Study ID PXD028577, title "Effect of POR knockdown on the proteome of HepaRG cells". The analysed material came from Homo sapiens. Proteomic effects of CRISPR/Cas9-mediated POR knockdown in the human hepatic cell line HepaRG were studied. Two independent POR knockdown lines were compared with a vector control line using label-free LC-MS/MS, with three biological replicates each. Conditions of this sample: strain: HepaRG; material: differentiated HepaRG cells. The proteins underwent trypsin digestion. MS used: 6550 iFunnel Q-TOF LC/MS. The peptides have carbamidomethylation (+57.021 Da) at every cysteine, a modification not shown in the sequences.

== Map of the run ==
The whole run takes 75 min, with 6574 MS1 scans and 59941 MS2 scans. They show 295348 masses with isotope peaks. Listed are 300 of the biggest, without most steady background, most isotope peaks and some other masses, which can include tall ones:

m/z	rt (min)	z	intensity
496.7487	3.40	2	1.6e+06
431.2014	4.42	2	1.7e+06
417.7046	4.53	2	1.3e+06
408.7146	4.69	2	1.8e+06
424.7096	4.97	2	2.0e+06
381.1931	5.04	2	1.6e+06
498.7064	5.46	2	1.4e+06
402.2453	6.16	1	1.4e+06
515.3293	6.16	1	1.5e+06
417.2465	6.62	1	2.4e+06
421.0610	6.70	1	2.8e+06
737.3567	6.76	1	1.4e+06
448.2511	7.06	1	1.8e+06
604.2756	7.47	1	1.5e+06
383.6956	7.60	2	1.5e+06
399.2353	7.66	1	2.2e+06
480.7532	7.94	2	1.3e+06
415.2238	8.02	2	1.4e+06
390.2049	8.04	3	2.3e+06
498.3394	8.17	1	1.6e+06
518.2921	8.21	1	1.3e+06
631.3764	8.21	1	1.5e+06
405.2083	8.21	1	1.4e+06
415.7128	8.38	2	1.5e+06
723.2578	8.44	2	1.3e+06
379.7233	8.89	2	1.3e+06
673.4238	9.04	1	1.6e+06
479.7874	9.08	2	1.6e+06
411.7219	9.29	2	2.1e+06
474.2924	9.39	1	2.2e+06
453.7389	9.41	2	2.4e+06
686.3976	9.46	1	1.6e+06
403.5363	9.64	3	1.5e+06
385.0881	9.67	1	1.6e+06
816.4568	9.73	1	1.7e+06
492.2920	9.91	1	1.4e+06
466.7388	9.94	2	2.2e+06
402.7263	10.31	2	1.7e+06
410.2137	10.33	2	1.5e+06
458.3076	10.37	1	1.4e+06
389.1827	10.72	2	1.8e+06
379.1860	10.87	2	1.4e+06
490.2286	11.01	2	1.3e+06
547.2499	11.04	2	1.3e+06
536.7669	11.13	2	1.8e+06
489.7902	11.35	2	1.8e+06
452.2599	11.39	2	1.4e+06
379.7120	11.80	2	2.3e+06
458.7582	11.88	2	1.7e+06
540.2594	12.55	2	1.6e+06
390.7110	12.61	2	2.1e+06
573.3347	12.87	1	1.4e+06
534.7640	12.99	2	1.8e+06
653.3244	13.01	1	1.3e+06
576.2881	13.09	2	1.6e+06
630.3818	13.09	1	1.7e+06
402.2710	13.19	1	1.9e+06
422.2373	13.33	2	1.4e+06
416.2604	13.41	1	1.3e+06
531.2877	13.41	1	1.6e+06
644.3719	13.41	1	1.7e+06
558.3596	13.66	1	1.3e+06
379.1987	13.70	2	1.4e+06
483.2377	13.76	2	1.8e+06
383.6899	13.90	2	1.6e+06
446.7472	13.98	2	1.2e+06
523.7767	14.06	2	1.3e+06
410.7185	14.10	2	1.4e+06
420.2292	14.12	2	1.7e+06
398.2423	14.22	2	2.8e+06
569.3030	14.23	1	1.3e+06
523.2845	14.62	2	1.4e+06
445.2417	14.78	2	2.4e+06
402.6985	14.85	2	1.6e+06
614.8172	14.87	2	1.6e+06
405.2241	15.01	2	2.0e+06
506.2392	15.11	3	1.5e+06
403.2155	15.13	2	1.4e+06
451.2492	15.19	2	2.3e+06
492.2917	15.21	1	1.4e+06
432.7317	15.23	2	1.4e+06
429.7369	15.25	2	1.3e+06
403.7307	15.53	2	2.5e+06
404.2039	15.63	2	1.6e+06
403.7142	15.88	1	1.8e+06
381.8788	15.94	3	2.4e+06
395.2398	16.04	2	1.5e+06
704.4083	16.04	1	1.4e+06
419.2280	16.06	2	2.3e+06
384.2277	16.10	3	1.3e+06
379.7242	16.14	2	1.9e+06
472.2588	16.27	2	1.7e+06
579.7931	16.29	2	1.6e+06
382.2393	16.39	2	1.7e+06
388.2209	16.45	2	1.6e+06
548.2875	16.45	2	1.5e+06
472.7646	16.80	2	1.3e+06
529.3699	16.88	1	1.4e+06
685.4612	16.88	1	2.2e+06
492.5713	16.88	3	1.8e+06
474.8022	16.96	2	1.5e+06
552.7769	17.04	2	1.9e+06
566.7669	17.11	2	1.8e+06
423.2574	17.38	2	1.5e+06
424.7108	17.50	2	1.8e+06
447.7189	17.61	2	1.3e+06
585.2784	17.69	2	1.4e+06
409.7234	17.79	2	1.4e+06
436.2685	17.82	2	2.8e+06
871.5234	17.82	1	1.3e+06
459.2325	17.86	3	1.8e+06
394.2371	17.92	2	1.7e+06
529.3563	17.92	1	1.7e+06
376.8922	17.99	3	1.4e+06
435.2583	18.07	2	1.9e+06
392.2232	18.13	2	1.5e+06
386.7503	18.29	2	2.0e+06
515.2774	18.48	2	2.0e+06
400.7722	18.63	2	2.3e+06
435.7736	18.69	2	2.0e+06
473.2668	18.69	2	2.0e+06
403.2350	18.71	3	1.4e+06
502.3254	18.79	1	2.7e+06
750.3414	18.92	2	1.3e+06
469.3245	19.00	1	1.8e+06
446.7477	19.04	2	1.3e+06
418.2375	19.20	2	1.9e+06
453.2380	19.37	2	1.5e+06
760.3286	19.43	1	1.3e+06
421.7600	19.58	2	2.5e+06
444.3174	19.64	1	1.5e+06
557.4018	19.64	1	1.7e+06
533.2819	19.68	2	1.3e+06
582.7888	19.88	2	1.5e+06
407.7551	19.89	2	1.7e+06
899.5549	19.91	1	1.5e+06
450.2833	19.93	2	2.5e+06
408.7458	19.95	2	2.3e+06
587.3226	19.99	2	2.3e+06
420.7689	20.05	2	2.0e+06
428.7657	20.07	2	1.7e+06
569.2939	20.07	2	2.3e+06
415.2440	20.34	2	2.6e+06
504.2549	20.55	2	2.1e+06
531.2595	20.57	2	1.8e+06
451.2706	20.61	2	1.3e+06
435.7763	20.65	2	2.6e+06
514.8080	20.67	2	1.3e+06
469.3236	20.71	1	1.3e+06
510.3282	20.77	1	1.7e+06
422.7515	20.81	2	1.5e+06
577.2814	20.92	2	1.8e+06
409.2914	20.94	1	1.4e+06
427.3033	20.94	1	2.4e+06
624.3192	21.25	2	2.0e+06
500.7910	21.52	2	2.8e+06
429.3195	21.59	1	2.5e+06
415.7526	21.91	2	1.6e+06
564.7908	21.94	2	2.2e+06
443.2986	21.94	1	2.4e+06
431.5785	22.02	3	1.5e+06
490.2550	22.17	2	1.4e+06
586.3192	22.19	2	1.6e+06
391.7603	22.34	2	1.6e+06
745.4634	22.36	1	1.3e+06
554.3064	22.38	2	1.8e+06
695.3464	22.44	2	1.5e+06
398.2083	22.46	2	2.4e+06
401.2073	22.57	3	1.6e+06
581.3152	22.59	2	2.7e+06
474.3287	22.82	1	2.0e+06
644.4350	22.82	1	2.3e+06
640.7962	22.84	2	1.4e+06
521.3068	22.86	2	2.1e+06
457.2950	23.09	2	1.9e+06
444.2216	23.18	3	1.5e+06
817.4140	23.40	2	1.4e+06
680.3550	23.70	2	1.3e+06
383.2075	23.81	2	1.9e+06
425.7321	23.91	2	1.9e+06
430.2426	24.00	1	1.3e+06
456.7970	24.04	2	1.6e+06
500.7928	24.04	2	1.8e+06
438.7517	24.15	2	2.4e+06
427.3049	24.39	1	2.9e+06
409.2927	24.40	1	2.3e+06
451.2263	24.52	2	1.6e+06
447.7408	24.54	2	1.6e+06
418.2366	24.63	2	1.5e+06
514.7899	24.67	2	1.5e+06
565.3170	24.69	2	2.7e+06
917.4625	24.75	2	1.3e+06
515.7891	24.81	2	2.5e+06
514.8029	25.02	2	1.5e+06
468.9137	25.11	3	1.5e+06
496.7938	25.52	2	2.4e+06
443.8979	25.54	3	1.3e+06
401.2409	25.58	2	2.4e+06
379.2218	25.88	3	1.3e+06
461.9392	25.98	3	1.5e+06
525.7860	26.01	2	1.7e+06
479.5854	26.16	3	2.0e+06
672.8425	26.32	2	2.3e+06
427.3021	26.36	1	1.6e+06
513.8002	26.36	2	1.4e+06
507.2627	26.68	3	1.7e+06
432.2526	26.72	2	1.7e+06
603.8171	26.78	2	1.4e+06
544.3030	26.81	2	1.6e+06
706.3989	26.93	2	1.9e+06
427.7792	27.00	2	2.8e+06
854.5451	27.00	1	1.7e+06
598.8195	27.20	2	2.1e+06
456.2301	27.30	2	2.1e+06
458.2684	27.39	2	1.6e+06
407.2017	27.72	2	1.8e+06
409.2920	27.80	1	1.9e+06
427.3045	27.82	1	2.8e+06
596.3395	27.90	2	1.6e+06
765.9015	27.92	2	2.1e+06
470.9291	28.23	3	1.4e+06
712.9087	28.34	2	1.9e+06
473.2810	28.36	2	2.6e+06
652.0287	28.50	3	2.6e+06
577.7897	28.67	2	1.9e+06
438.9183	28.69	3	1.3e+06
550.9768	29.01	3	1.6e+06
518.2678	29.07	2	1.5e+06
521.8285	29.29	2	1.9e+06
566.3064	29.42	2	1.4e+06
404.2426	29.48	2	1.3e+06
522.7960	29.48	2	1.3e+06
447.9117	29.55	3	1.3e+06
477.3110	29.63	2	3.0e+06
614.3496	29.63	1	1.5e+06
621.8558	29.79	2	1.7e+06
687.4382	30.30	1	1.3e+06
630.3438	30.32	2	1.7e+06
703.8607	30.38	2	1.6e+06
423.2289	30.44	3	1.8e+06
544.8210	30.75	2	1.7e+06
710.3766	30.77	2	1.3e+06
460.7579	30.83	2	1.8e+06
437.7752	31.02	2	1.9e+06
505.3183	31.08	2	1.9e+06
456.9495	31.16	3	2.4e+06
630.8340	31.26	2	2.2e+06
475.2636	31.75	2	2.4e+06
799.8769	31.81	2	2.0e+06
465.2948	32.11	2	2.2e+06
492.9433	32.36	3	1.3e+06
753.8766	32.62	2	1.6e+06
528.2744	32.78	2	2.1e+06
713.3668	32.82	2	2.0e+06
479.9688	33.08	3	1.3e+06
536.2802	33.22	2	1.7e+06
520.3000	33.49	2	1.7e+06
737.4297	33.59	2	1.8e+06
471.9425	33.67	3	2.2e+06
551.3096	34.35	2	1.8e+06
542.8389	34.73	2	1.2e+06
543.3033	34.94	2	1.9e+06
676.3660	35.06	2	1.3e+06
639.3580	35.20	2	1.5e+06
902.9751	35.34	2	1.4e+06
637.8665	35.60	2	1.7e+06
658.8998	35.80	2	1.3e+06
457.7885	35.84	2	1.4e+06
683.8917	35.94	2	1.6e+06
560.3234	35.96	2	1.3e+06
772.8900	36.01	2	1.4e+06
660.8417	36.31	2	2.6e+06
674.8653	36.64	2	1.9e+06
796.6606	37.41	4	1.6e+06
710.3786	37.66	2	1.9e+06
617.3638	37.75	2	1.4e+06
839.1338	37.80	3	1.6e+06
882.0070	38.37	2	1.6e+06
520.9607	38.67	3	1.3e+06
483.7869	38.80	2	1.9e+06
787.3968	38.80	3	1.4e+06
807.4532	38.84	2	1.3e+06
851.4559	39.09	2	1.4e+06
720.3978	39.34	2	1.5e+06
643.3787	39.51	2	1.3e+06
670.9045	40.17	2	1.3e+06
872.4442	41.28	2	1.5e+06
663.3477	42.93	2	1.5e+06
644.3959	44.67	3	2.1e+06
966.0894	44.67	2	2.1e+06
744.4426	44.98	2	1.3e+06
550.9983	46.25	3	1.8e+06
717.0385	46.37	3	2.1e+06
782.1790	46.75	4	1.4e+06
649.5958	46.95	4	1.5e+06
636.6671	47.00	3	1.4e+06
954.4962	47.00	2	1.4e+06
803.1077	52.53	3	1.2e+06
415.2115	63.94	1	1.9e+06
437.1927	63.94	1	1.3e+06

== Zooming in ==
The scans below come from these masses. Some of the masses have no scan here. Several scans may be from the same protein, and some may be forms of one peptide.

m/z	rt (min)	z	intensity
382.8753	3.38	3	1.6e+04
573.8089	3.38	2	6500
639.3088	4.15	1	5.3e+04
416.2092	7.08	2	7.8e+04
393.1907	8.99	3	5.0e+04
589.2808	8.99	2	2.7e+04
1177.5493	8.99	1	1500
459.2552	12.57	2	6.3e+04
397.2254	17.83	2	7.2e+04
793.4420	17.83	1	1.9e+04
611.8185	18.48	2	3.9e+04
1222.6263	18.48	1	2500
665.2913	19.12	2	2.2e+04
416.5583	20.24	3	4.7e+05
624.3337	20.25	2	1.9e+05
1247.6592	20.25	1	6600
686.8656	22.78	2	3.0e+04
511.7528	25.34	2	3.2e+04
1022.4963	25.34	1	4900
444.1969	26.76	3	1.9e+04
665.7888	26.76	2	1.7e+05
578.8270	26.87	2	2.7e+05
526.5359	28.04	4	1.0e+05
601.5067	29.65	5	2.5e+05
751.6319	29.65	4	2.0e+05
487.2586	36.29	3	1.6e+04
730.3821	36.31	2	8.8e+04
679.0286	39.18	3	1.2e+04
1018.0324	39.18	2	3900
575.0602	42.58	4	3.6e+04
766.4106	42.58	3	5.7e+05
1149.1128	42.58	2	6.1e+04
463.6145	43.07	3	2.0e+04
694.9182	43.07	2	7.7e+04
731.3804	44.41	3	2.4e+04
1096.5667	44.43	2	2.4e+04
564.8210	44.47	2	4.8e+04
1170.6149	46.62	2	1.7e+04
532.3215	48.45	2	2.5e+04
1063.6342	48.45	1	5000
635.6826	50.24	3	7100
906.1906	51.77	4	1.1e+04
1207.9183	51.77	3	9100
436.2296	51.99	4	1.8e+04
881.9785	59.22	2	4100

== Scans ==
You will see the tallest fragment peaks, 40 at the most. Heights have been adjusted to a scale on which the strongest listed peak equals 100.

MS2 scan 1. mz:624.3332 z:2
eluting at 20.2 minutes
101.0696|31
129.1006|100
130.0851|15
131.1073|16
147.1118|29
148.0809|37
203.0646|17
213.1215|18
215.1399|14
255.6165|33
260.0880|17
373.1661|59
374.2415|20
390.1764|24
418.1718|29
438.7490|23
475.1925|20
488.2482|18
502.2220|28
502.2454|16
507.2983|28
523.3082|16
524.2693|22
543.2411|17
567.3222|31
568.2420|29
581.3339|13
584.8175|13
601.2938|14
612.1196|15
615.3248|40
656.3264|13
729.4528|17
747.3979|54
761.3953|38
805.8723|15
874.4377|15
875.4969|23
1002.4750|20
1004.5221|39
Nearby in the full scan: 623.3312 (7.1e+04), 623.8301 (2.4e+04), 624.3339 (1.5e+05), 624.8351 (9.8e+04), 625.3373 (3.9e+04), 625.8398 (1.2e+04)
Top hit: DSGLKPFEQVK
Estimated confidence: 99%
Protein: Long-chain-fatty-acid--CoA ligase 1 (ACSL1, P33121)
Ions assigned:
ion	m/z
y1-H2O	129.1006
b4	373.1661
y6	747.3979
p-H2O++	615.3248
immonium Q	101.0696
y1	147.1118
y7	875.4969
y3	374.2415
b9	1002.4750
b2	203.0646
b3	260.0880
y9++	523.3082
y1-NH3	130.0851
b8	874.4377
int PFEQV	601.2938

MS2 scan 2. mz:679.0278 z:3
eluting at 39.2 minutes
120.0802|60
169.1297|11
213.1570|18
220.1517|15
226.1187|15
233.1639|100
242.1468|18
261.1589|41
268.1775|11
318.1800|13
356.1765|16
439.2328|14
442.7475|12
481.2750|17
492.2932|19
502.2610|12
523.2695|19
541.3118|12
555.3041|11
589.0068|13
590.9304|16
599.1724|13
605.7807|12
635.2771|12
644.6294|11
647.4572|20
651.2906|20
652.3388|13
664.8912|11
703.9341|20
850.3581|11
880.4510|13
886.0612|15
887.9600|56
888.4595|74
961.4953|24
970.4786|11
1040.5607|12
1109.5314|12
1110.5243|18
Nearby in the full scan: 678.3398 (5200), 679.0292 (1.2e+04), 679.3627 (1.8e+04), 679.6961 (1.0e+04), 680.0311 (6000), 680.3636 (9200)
Top hit: LFGAVEHLQLANSYGLFR
Estimated confidence: 90%
Protein: Lipase maturation factor 2 (LMF2, Q9BU23)
Ions assigned:
ion	m/z
a2	233.1639
y16++ iso1	888.4595
immonium F	120.0802
y16++	887.9600
b2	261.1589
y17++	961.4953
y4	492.2932
b3	318.1800

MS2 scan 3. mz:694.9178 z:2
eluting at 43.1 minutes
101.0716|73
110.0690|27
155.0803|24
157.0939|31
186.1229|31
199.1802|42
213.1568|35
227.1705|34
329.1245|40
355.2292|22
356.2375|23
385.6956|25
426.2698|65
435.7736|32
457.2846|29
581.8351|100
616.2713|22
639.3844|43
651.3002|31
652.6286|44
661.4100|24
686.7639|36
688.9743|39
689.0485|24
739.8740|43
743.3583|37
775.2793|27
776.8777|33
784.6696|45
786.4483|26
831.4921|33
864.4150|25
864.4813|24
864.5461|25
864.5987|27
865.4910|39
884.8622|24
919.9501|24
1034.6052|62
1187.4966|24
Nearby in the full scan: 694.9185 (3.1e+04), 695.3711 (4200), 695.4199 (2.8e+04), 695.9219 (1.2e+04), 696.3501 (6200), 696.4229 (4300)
Top hit: ILQAVNFPFLVK
Estimated confidence: 99%
Protein: cAMP-dependent protein kinase catalytic subunit alpha (PRKACA, P17612)
Ions assigned:
ion	m/z
y10++	581.8351
immonium Q	101.0716
b4	426.2698
y9	1034.6052
b6	639.3844
a2	199.1802
b8-H2O	865.4910
b7	786.4483
y7	864.4813
b3	355.2292

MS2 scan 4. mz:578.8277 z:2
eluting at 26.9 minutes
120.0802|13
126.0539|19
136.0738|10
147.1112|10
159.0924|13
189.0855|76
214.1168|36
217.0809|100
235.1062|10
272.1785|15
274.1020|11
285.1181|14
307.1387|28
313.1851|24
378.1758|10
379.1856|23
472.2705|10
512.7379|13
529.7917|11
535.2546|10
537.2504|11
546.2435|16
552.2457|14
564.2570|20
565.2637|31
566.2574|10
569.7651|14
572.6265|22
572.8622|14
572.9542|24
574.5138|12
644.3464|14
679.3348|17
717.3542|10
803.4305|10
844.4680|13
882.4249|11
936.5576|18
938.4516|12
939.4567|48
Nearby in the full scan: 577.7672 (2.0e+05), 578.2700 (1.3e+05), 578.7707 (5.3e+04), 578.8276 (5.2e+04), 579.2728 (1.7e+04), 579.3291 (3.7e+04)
Top hit: unidentified

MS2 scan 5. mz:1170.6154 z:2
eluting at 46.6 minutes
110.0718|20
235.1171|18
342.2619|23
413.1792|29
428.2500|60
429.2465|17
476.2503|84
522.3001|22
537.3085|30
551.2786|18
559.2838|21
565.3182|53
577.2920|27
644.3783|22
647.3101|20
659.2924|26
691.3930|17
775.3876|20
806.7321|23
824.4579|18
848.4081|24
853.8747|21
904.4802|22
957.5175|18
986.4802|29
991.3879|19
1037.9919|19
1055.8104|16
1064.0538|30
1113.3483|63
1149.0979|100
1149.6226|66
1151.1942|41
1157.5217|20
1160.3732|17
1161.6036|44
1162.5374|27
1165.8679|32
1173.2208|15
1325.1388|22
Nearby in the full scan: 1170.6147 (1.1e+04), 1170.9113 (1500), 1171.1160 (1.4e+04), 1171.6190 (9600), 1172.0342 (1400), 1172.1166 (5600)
Top hit: [Carbamyl]-GITLHPELFSIDNGLLTPTMK
Estimated confidence: 30%
Protein: Long-chain-fatty-acid--CoA ligase 1 (ACSL1, P33121), if the peptide is right
Ions assigned:
ion	m/z
y4	476.2503
b4	428.2500
b5	565.3182
p-H2O++	1161.6036
a5	537.3085
y19++	1064.0538
y5	577.2920
b8	904.4802
y5-H2O	559.2838
immonium H	110.0718
y9-NH3	957.5175

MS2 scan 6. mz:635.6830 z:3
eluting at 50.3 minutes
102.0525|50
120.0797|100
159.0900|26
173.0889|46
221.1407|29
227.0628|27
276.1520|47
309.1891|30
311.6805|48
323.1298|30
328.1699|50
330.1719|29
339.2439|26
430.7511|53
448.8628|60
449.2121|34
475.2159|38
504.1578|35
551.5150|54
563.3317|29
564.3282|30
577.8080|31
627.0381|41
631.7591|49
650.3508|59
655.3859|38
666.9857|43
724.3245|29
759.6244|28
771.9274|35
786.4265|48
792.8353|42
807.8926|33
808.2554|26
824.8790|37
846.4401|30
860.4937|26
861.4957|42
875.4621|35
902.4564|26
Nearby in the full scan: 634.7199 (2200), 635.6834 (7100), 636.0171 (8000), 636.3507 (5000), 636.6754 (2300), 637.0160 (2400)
Top hit: ITMPVIFNEPLSFLQR
Estimated confidence: 90%
Protein: Oxysterol-binding protein-related protein 1 (OSBPL1A, Q9BXW6)
Ions assigned:
ion	m/z
immonium F	120.0797
y5	650.3508
y7++	430.7511
b3-H2O	328.1699
b6	655.3859
y13-NH3++	771.9274
y4	563.3317
y7	860.4937

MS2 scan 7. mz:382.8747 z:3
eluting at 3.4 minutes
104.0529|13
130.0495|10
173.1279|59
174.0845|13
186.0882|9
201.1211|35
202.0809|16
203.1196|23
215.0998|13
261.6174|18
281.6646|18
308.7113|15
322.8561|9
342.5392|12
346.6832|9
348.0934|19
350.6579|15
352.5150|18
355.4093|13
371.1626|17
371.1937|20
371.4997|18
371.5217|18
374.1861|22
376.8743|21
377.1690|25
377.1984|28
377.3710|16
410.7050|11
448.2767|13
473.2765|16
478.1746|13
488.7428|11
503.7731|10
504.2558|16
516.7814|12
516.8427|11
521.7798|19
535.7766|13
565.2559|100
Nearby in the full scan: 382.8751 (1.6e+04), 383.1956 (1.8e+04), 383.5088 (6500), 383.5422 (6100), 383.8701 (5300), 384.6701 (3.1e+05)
Top hit: NSSNKPAVTTK
Estimated confidence: 90%
Protein: Nucleolar and coiled-body phosphoprotein 1 (NOLC1, Q14978)
Ions assigned:
ion	m/z
p-NH3+++	377.1984
p-H2O+++	376.8743
b2	202.0809
y9++	473.2765
a2	174.0845
y4	448.2767
y10++	516.7814

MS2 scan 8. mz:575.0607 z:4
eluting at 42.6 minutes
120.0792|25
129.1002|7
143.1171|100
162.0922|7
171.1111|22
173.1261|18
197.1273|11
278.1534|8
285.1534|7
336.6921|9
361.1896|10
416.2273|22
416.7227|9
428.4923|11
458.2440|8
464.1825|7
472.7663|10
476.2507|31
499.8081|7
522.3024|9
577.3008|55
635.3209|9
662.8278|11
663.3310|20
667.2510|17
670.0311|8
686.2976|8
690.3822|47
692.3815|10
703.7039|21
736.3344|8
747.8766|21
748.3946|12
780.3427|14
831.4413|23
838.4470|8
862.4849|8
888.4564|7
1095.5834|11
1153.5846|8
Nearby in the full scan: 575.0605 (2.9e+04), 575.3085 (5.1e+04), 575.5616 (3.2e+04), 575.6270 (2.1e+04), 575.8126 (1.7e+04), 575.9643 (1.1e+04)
Top hit: GITLHPELFSIDNGLLTPTMK
Estimated confidence: 90%
Protein: Long-chain-fatty-acid--CoA ligase 1 (ACSL1, P33121)
Ions assigned:
ion	m/z
a2	143.1171
y5	577.3008
y6	690.3822
y4	476.2507
immonium F	120.0792
y15-NH3++	831.4413
b2	171.1111
b14++	747.8766
b7	748.3946
b10	1095.5834
y3-H2O	361.1896
b5	522.3024
y6-H2O++	336.6921
y4-H2O	458.2440
y2	278.1534
y1-H2O	129.1002
int NGL	285.1534
y16++	888.4564

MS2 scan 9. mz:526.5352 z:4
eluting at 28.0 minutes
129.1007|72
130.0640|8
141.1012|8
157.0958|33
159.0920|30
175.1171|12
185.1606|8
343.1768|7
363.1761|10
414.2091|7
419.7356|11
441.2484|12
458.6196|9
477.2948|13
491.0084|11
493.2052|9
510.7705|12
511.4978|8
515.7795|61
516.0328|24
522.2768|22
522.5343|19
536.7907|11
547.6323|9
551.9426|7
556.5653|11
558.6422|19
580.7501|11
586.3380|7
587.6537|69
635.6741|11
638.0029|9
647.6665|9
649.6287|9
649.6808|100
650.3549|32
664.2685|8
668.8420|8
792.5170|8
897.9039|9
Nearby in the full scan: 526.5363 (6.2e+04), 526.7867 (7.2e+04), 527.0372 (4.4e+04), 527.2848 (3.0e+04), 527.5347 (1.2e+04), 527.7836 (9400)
Top hit: no peptide assigned

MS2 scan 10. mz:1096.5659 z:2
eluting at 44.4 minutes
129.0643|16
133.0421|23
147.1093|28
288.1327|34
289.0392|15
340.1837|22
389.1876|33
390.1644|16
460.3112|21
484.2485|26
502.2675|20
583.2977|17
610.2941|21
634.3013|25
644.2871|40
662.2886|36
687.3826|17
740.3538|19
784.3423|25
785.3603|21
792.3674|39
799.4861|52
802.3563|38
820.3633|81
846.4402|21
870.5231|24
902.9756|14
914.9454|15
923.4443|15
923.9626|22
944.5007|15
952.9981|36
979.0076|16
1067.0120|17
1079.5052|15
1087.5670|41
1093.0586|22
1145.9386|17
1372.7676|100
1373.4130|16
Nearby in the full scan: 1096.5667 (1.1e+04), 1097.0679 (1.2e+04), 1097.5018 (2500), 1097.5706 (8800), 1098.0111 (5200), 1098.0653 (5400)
Top hit: TWTLCGTPEYLAPEIILSK
Estimated confidence: 90%
Protein: cAMP-dependent protein kinase catalytic subunit alpha (PRKACA, P17612) (or a close relative)
Ions assigned:
ion	m/z
y12	1372.7676
b7	820.3633
y7	799.4861
p-H2O++	1087.5670
b5-H2O	644.2871
a7	792.3674
b7-H2O	802.3563
y17++	952.9981
b5	662.2886
b2	288.1327
b3	389.1876
b4-H2O	484.2485
a5	634.3013
y8	870.5231
immonium C(cam)	133.0421
int PEI	340.1837
y4	460.3112
b4	502.2675
int PEY	390.1644
y17-NH3++	944.5007

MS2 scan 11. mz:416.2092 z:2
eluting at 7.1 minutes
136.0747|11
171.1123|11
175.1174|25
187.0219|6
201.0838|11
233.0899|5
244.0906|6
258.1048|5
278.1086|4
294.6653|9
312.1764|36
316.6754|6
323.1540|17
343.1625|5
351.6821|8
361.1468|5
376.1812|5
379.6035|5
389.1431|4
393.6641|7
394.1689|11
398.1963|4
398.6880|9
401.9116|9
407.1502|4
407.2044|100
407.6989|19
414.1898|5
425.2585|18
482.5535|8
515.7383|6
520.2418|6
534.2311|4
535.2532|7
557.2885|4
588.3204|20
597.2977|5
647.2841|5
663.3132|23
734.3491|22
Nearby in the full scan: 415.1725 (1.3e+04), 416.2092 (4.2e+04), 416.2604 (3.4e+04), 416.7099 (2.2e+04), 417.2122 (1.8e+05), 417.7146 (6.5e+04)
Top hit: YEGGIHR
Estimated confidence: 35%
Protein: Peptide chain release factor 1, mitochondrial (MTRF1, O75570), if the peptide is right
Ions assigned:
ion	m/z
p-H2O++	407.2044
y2	312.1764
y1	175.1174
p-NH3++	407.6989
y3	425.2585
immonium Y	136.0747
int GI	171.1123
b5	520.2418
int EGG	244.0906
b4	407.1502
b4-H2O	389.1431

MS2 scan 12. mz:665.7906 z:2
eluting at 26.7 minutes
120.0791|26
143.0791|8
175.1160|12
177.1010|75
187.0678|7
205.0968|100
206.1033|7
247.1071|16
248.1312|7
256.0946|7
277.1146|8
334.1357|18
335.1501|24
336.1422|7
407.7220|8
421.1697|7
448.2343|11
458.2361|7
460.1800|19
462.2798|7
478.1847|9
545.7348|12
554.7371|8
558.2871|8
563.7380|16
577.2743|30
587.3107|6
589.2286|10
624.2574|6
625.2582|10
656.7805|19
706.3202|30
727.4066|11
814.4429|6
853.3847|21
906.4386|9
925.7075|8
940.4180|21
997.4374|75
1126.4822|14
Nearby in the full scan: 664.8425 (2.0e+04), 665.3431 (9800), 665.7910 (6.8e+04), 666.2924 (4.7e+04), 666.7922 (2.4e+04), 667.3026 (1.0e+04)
Top hit: GFEGSFEELCR
Estimated confidence: 99%
Protein: Long-chain-fatty-acid--CoA ligase 1 (ACSL1, P33121)
Ions assigned:
ion	m/z
b2	205.0968
y8	997.4374
a2	177.1010
y4	577.2743
y5	706.3202
immonium F	120.0791
y2	335.1501
y7	940.4180
y6	853.3847
b5-H2O	460.1800
p-H2O++	656.7805
b3	334.1357
y9++	563.7380
y9	1126.4822
y1	175.1160
y3	448.2343
b6	625.2582
b5	478.1847
y9-H2O++	554.7371
int FEGS	421.1697

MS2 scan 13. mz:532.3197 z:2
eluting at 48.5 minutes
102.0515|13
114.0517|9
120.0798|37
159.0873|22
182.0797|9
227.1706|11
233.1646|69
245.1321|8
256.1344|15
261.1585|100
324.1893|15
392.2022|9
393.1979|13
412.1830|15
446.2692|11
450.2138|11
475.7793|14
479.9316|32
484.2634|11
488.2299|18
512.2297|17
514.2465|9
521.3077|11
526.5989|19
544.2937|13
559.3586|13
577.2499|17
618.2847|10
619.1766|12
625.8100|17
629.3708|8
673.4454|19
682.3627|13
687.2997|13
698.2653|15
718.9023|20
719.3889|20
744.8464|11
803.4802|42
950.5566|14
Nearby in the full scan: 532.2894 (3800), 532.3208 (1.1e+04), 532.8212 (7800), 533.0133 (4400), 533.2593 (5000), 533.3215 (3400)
Top hit: LFMILWLK
Estimated confidence: 99%
Protein: Chloride intracellular channel protein 4 (CLIC4, Q9Y696) (or a close relative)
Ions assigned:
ion	m/z
b2	261.1585
a2	233.1646
y6	803.4802
immonium F	120.0798
y7	950.5566
y7++	475.7793
int MILW	544.2937
y4	559.3586
y3	446.2692
b3	392.2022
int MI	245.1321

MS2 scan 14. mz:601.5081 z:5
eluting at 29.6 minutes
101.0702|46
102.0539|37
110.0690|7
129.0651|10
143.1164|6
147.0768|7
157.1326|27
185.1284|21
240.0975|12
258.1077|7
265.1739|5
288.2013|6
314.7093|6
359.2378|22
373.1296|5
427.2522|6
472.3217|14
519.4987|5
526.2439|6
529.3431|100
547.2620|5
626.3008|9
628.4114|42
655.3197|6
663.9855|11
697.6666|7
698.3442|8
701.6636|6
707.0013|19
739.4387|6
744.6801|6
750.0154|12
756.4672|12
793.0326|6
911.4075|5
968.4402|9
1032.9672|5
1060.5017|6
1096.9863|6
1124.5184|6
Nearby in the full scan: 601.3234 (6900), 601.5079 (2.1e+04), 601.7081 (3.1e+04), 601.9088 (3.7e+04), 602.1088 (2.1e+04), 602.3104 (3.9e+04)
Top hit: LAIEAGFHHIDSAHVYNNEEQVGLAIR
Estimated confidence: 90%
Protein: Aldo-keto reductase family 1 member C2 (AKR1C2, P52895)
Ions assigned:
ion	m/z
y5	529.3431
immonium Q	101.0702
y6	628.4114
immonium E	102.0539
a2	157.1326
y3	359.2378
b2	185.1284
b19+++	707.0013
y4	472.3217
y7	756.4672
int EQ-H2O	240.0975
b20+++	750.0154
b18+++	663.9855
int AG	129.0651
int EQ	258.1077
immonium H	110.0690
y2	288.2013
y7-NH3	739.4387
y6++	314.7093
b4	427.2522
b20++	1124.5184
y5++	265.1739

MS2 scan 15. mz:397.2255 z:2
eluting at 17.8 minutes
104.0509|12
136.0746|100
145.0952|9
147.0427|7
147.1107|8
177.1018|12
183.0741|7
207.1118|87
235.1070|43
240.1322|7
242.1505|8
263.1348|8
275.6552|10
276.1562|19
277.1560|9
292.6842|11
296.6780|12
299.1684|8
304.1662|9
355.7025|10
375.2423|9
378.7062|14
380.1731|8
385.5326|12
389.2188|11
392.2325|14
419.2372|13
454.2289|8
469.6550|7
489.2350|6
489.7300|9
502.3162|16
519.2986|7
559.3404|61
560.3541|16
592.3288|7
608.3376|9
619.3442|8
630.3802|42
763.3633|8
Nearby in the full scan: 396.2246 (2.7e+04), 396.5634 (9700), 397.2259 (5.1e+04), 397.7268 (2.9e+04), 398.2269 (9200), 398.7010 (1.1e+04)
Top hit: YAGLLEK
Estimated confidence: 95%
Protein: Platelet-activating factor acetylhydrolase IB subunit beta (PAFAH1B1, P43034)
Ions assigned:
ion	m/z
immonium Y	136.0746
a2	207.1118
y5	559.3404
b2	235.1070
y6	630.3802
y2	276.1562
y4	502.3162
y1	147.1107
int AGL	242.1505

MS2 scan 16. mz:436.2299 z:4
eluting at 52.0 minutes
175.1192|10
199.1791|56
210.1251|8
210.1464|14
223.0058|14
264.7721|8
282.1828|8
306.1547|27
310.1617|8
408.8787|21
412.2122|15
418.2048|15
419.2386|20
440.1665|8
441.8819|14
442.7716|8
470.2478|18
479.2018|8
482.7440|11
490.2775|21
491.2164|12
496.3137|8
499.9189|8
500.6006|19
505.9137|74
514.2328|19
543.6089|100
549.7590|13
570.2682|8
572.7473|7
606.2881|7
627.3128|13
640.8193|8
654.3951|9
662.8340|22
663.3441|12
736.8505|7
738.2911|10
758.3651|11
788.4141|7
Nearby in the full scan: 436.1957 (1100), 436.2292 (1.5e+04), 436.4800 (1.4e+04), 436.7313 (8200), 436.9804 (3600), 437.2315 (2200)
Top hit: ILLANFLAQTEALMR with a calcium ion in place of two protons (+37.947 Da); the site is not settled
Estimated confidence: 40%
Protein: Glucose-6-phosphate isomerase (GPI, P06744), if the peptide is right
Ions assigned:
ion	m/z
a2	199.1791
y2	306.1547
y4	490.2775
y3	419.2386
y13++	758.3651
y1	175.1192
b6-H2O	654.3951
y8++	479.2018
y3++	210.1251

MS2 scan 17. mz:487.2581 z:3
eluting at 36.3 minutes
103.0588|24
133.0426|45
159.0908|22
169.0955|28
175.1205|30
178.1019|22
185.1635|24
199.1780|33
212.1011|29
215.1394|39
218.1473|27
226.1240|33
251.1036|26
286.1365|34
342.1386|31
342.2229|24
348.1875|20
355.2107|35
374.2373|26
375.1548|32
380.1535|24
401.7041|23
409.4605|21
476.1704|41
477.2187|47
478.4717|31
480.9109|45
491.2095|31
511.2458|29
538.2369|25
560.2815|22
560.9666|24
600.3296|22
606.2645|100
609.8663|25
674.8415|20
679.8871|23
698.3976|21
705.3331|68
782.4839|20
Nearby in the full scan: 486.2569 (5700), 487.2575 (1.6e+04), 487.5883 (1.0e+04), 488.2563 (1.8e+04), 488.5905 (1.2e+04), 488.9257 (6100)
Top hit: AGATLDLLVENMGR
Estimated confidence: 90%
Protein: Beta-galactosidase (GLB1, P16278)
Ions assigned:
ion	m/z
y5	606.2645
y6	705.3331
y4	477.2187
y1	175.1205
b6-H2O	511.2458

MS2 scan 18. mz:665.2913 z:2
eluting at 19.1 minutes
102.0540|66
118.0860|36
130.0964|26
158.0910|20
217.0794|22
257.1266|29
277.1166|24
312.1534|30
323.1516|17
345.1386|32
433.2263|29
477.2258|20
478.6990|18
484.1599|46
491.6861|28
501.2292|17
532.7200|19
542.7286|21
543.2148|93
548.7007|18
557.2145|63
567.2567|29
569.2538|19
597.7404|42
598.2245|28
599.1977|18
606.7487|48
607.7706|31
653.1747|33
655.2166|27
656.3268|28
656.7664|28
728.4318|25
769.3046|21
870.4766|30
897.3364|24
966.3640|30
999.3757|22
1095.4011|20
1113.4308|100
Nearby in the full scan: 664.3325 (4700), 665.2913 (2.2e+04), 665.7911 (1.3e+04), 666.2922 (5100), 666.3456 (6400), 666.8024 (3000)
Top hit: GQDHCGIESEVV
Estimated confidence: 60%
Protein: Cathepsin B (CTSB, P07858), if the peptide is right
Ions assigned:
ion	m/z
b10	1113.4308
immonium E	102.0540
b10++	557.2145
b11++	606.7487
b11-H2O++	597.7404
y1	118.0860
b9-H2O	966.3640
y4	433.2263
p-NH3++	656.7664
b6	655.2166
b8	897.3364
b10-H2O	1095.4011
a2	158.0910
b10-NH3++	548.7007

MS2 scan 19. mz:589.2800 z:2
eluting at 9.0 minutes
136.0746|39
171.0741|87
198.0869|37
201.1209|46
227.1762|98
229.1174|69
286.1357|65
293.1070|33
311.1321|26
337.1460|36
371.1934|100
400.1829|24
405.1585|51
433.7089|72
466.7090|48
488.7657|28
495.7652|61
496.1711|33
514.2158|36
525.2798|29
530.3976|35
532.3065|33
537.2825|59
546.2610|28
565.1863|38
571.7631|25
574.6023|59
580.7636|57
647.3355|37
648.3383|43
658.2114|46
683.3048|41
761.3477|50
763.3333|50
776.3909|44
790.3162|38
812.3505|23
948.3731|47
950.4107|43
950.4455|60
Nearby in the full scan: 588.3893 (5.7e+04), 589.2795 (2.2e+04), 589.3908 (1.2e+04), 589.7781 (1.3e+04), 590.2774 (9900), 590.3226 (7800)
Top hit: DLGNMEENKK
Estimated confidence: 90%
Protein: CD166 antigen (ALCAM, Q13740)
Ions assigned:
ion	m/z
b2	229.1174
b3	286.1357
p-NH3++	580.7636
y6-NH3	761.3477
y8-NH3++	466.7090
a2	201.1209
y5	647.3355
b4	400.1829

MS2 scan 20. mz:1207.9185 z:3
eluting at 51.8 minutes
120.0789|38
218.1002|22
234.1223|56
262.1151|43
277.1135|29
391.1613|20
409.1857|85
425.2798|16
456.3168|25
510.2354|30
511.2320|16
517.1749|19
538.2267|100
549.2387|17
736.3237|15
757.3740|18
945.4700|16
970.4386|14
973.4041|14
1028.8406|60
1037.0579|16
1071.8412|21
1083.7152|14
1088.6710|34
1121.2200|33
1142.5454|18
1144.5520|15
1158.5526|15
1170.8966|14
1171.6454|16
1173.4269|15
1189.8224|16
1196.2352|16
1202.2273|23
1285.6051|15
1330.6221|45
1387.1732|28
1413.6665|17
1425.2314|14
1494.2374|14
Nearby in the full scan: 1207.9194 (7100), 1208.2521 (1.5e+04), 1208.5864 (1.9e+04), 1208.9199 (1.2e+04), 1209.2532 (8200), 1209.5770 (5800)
Top hit: NFFEPTLLCNVTQDMLCTHEETFGPLAPVIK
Estimated confidence: 90%
Protein: Succinate-semialdehyde dehydrogenase, mitochondrial (ALDH5A1, P51649)
Ions assigned:
ion	m/z
b4	538.2267
b3	409.1857
a2	234.1223
y23++	1330.6221
b2	262.1151
immonium F	120.0789
a4	510.2354
y24++	1387.1732
y4	456.3168
p-NH3+++	1202.2273
b8-NH3	945.4700
b6	736.3237
y26++	1494.2374

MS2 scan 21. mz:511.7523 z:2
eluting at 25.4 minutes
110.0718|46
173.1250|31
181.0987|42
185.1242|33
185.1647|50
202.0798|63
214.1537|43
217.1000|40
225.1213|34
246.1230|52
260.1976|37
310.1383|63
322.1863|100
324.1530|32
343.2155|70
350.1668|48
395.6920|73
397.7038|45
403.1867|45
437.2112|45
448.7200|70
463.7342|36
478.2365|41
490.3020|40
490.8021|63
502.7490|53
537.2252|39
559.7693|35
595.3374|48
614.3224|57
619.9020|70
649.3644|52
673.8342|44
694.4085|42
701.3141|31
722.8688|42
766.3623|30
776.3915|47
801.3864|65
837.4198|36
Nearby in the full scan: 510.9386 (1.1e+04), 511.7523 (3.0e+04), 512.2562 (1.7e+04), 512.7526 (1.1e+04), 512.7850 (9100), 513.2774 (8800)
Top hit: M[Oxidation]PELVDFR
Estimated confidence: 90%
Protein: Long-chain-fatty-acid--CoA ligase 1 (ACSL1, P33121)
Ions assigned:
ion	m/z
y2	322.1863
b3-CH4SO	310.1383
p-H2O++	502.7490
y5	649.3644
y3	437.2112
b2-CH4SO	181.0987
a2	217.1000
b6	701.3141

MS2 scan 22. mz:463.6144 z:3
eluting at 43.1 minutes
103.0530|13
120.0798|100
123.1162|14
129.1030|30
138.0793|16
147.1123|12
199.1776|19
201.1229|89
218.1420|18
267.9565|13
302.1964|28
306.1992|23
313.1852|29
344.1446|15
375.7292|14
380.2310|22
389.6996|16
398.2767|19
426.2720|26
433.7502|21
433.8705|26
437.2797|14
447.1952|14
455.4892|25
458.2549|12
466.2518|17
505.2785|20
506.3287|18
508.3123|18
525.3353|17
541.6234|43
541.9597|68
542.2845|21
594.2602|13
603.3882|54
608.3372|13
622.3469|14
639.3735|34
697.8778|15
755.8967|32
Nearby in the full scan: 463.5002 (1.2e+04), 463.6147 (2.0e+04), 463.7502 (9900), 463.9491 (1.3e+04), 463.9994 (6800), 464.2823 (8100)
Top hit: ILQAVNFPFLVK
Estimated confidence: 99%
Protein: cAMP-dependent protein kinase catalytic subunit alpha (PRKACA, P17612)
Ions assigned:
ion	m/z
immonium F	120.0798
y5	603.3882
b6	639.3735
y1-H2O	129.1030
int LQA	313.1852
y5++	302.1964
b4	426.2720
int FPFL	505.2785
a2	199.1776
a4	398.2767
y4	506.3287
b5-NH3	508.3123
b5	525.3353
y6++	375.7292
b6-NH3	622.3469
y1	147.1123

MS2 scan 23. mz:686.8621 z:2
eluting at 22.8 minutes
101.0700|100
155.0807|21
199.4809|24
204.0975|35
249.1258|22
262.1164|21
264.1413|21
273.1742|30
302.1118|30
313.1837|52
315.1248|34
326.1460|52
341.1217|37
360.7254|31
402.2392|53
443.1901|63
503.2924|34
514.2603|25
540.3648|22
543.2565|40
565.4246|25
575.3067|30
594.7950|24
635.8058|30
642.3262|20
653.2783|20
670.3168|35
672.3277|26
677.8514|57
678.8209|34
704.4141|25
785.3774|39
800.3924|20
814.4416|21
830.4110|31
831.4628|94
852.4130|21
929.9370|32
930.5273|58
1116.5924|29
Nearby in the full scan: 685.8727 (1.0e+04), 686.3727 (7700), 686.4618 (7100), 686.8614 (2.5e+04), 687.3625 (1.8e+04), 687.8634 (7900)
Top hit: AGGADAVQTVTGGLR
Estimated confidence: 90%
Protein: EH domain-containing protein 4 (EHD4, Q9H223)
Ions assigned:
ion	m/z
a2	101.0700
y8	831.4628
b6	443.1901
y9	930.5273
p-H2O++	677.8514
y4	402.2392
b8	670.3168
y5	503.2924
y11	1116.5924
y8-NH3	814.4416
b10-H2O	852.4130
b8-NH3	653.2783
y14-H2O++	642.3262

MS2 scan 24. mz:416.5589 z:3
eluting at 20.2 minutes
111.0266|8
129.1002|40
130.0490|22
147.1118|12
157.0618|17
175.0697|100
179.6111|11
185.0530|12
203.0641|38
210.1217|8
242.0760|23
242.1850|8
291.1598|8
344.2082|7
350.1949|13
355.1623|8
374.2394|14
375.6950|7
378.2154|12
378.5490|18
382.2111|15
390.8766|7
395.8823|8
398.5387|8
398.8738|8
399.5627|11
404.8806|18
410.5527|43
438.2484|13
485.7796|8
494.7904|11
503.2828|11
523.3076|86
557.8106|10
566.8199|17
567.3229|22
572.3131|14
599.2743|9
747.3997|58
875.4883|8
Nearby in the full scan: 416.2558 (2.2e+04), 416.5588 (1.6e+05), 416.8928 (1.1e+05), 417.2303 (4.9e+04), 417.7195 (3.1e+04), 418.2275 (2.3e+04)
Same neutral mass as scan 1, in a different charge state and at about the same time. Shared peaks include that scan's b2, y1, y3, y6, y7 and y9++.
Top hit: DSGLKPFEQVK
Estimated confidence: 99%
Protein: Long-chain-fatty-acid--CoA ligase 1 (ACSL1, P33121)
Ions assigned:
ion	m/z
a2	175.0697
y9++	523.3076
y6	747.3997
p-H2O+++	410.5527
y1-H2O	129.1002
b2	203.0641
b3-H2O	242.0760
y10++ iso1	567.3229
y10++	566.8199
y3	374.2394
y7++	438.2484
y1	147.1118
y10+++	378.2154
b2-H2O	185.0530
y8++	494.7904
y4	503.2828
y10-H2O++	557.8106
int LK	242.1850
b4-H2O	355.1623
y8-H2O++	485.7796
y7	875.4883

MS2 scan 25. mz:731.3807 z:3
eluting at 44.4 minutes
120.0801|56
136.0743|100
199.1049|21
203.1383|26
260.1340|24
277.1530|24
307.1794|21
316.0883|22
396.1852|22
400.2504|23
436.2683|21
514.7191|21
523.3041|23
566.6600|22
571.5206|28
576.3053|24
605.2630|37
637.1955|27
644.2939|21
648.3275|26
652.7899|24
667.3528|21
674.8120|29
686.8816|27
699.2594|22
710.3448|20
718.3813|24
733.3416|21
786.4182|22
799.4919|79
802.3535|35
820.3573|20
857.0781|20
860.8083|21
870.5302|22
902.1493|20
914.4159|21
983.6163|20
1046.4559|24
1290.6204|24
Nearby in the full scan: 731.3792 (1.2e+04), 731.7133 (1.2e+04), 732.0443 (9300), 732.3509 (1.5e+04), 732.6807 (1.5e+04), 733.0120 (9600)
The same neutral mass as scan 10, in a different charge state and at about the same time. Shared peaks include scan 10's b7, y7 and y8.
Top hit: TWTLCGTPEYLAPEIILSK
Estimated confidence: 90%
Protein: cAMP-dependent protein kinase catalytic subunit alpha (PRKACA, P17612) (or a close relative)
Ions assigned:
ion	m/z
immonium Y	136.0743
y7	799.4919
b7-H2O	802.3535
y12++	686.8816
b9	1046.4559
y7++	400.2504
y8	870.5302
b5-H2O	644.2939
b7	820.3573
y9	983.6163

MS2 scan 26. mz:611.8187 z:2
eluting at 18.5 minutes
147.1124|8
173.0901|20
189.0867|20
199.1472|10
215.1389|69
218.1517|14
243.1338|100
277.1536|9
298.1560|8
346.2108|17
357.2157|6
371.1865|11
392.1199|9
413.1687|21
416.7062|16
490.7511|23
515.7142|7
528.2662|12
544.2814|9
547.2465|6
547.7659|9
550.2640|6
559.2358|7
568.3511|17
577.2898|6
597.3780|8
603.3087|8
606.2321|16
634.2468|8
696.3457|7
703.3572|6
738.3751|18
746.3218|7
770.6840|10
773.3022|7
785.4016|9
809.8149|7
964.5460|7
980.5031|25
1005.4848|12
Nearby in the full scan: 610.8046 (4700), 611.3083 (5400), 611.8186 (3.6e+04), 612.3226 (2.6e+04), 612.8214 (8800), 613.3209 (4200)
Top hit: LELEQTYQAK
Estimated confidence: 99%
Protein: Lamin-B2 (LMNB2, Q03252)
Ions assigned:
ion	m/z
b2	243.1338
a2	215.1389
y8	980.5031
y8++	490.7511
y6	738.3751
y3	346.2108
y2	218.1517
b8	1005.4848
y1	147.1124
p-NH3++	603.3087
b6-H2O	696.3457

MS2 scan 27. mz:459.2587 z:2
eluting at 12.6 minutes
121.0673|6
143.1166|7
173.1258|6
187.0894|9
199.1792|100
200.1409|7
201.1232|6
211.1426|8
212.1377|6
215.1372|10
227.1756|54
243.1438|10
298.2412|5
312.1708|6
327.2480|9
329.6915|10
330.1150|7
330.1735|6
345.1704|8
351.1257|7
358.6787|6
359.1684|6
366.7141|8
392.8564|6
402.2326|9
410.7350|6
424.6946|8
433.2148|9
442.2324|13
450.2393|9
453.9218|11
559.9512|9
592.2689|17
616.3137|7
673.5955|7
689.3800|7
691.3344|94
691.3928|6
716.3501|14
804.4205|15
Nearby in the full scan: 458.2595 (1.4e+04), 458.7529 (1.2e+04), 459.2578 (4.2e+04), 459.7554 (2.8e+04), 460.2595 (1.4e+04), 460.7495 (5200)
Top hit: LIVSENSR
Estimated confidence: 90%
Protein: Acyl-coenzyme A synthetase ACSM3, mitochondrial (ACSM3, Q53FZ2)
Ions assigned:
ion	m/z
a2	199.1792
y6	691.3344
b2	227.1756
y5	592.2689
y7	804.4205
y3-NH3	359.1684

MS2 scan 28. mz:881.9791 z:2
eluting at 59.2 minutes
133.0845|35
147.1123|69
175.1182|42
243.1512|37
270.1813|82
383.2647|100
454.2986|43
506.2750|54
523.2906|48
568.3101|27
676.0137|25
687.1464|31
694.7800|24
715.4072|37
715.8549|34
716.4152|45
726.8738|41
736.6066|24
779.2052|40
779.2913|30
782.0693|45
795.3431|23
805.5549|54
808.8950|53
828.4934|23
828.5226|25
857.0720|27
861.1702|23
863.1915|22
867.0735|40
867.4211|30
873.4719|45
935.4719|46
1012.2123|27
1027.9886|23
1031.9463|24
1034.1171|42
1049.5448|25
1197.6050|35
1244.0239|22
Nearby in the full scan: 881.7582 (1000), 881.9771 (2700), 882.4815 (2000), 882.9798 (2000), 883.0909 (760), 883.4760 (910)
Top hit: [Carbamyl]-ILLANFLAQTEALM[Oxidation]R
Estimated confidence: 90%
Protein: Glucose-6-phosphate isomerase (GPI, P06744)
Ions assigned:
ion	m/z
b3	383.2647
b2	270.1813
y4	506.2750
y8	935.4719
p-NH3++	873.4719
b4	454.2986
y1	175.1182
b6	715.4072
b7	828.4934

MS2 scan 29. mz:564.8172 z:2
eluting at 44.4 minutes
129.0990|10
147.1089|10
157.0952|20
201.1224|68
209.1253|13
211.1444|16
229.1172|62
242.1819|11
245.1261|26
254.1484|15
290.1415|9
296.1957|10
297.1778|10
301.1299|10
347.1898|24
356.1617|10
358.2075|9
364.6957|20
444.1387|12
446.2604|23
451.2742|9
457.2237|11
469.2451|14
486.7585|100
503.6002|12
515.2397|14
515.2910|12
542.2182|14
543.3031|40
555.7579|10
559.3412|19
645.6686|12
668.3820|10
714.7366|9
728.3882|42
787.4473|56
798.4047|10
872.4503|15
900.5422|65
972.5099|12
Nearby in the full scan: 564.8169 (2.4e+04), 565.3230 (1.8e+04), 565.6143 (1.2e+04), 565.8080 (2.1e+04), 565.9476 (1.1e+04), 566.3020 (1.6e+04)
Top hit: VELLDRLDR
Estimated confidence: 90%
Protein: Microtubule cross-linking factor 1 (MTCL1, Q9Y4B5)
Ions assigned:
ion	m/z
a2	201.1224
y7	900.5422
b2	229.1172
y6	787.4473
y4	559.3412
b8-NH3++	469.2451
y8++	515.2910
y2	290.1415

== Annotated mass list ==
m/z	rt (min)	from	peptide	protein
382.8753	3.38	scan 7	NSSNKPAVTTK	NOLC1
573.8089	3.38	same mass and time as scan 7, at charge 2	NSSNKPAVTTK	NOLC1
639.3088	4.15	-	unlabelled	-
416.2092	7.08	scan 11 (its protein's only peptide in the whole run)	YEGGIHR (only a guess)	MTRF1, if the peptide is right (rests on one peptide)
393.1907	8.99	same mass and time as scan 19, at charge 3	DLGNMEENKK	ALCAM
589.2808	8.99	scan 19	DLGNMEENKK	ALCAM
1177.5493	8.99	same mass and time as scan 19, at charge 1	DLGNMEENKK	ALCAM
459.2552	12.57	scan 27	LIVSENSR	ACSM3
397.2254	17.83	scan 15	YAGLLEK	PAFAH1B1
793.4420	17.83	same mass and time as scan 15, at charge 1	YAGLLEK	PAFAH1B1
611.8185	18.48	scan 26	LELEQTYQAK	LMNB2
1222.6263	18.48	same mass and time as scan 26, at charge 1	LELEQTYQAK	LMNB2
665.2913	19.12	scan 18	GQDHCGIESEVV (uncertain)	CTSB, if the peptide is right
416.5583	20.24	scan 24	DSGLKPFEQVK	ACSL1
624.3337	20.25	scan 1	DSGLKPFEQVK	ACSL1
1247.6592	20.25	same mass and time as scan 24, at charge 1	DSGLKPFEQVK	ACSL1
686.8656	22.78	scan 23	AGGADAVQTVTGGLR	EHD4
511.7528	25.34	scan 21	M[Oxidation]PELVDFR	ACSL1
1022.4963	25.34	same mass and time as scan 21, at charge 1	M[Oxidation]PELVDFR	ACSL1
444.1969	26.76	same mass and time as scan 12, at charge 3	GFEGSFEELCR	ACSL1
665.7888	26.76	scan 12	GFEGSFEELCR	ACSL1
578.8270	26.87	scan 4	unlabelled	-
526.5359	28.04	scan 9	unlabelled	-
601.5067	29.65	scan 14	LAIEAGFHHIDSAHVYNNEEQVGLAIR	AKR1C2
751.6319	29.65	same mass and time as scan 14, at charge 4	LAIEAGFHHIDSAHVYNNEEQVGLAIR	AKR1C2
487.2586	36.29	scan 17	AGATLDLLVENMGR	GLB1
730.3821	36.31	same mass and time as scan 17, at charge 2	AGATLDLLVENMGR	GLB1
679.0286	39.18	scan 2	LFGAVEHLQLANSYGLFR	LMF2
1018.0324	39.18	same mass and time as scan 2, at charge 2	LFGAVEHLQLANSYGLFR	LMF2
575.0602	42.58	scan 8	GITLHPELFSIDNGLLTPTMK	ACSL1
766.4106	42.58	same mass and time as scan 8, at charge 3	GITLHPELFSIDNGLLTPTMK	ACSL1
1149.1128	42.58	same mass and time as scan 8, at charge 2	GITLHPELFSIDNGLLTPTMK	ACSL1
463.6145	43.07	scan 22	ILQAVNFPFLVK	PRKACA
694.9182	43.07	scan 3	ILQAVNFPFLVK	PRKACA
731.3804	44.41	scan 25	TWTLCGTPEYLAPEIILSK	PRKACA (or a close relative)
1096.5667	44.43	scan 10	TWTLCGTPEYLAPEIILSK	PRKACA (or a close relative)
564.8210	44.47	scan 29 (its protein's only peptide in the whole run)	VELLDRLDR	MTCL1 (rests on one peptide)
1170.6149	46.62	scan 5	[Carbamyl]-GITLHPELFSIDNGLLTPTMK (only a guess)	ACSL1, if the peptide is right
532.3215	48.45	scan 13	LFMILWLK	CLIC4 (or a close relative)
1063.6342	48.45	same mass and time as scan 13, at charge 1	LFMILWLK	CLIC4 (or a close relative)
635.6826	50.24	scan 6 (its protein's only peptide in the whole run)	ITMPVIFNEPLSFLQR	OSBPL1A (rests on one peptide)
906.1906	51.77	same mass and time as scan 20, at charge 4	NFFEPTLLCNVTQDMLCTHEETFGPLAPVIK	ALDH5A1
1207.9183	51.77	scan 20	NFFEPTLLCNVTQDMLCTHEETFGPLAPVIK	ALDH5A1
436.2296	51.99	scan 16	ILLANFLAQTEALMR + a calcium ion in place of two protons (+37.947 Da) (site open) (only a guess)	GPI, if the peptide is right
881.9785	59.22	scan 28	[Carbamyl]-ILLANFLAQTEALM[Oxidation]R	GPI

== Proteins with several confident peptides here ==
- Scans 1, 8, 12, 21 and 24: 4 peptides of Long-chain-fatty-acid--CoA ligase 1 (ACSL1, P33121). These scans cover residues 12-19, 616-626 and 644-675 of its 698 residues. Scan 5 may belong here too.
- Scans 3, 10, 22 and 25: 2 peptides of cAMP-dependent protein kinase catalytic subunit alpha (PRKACA, P17612). These scans cover residues 95-106 and 196-214 of its 351 residues. 1 of the peptides could also come from a close relative.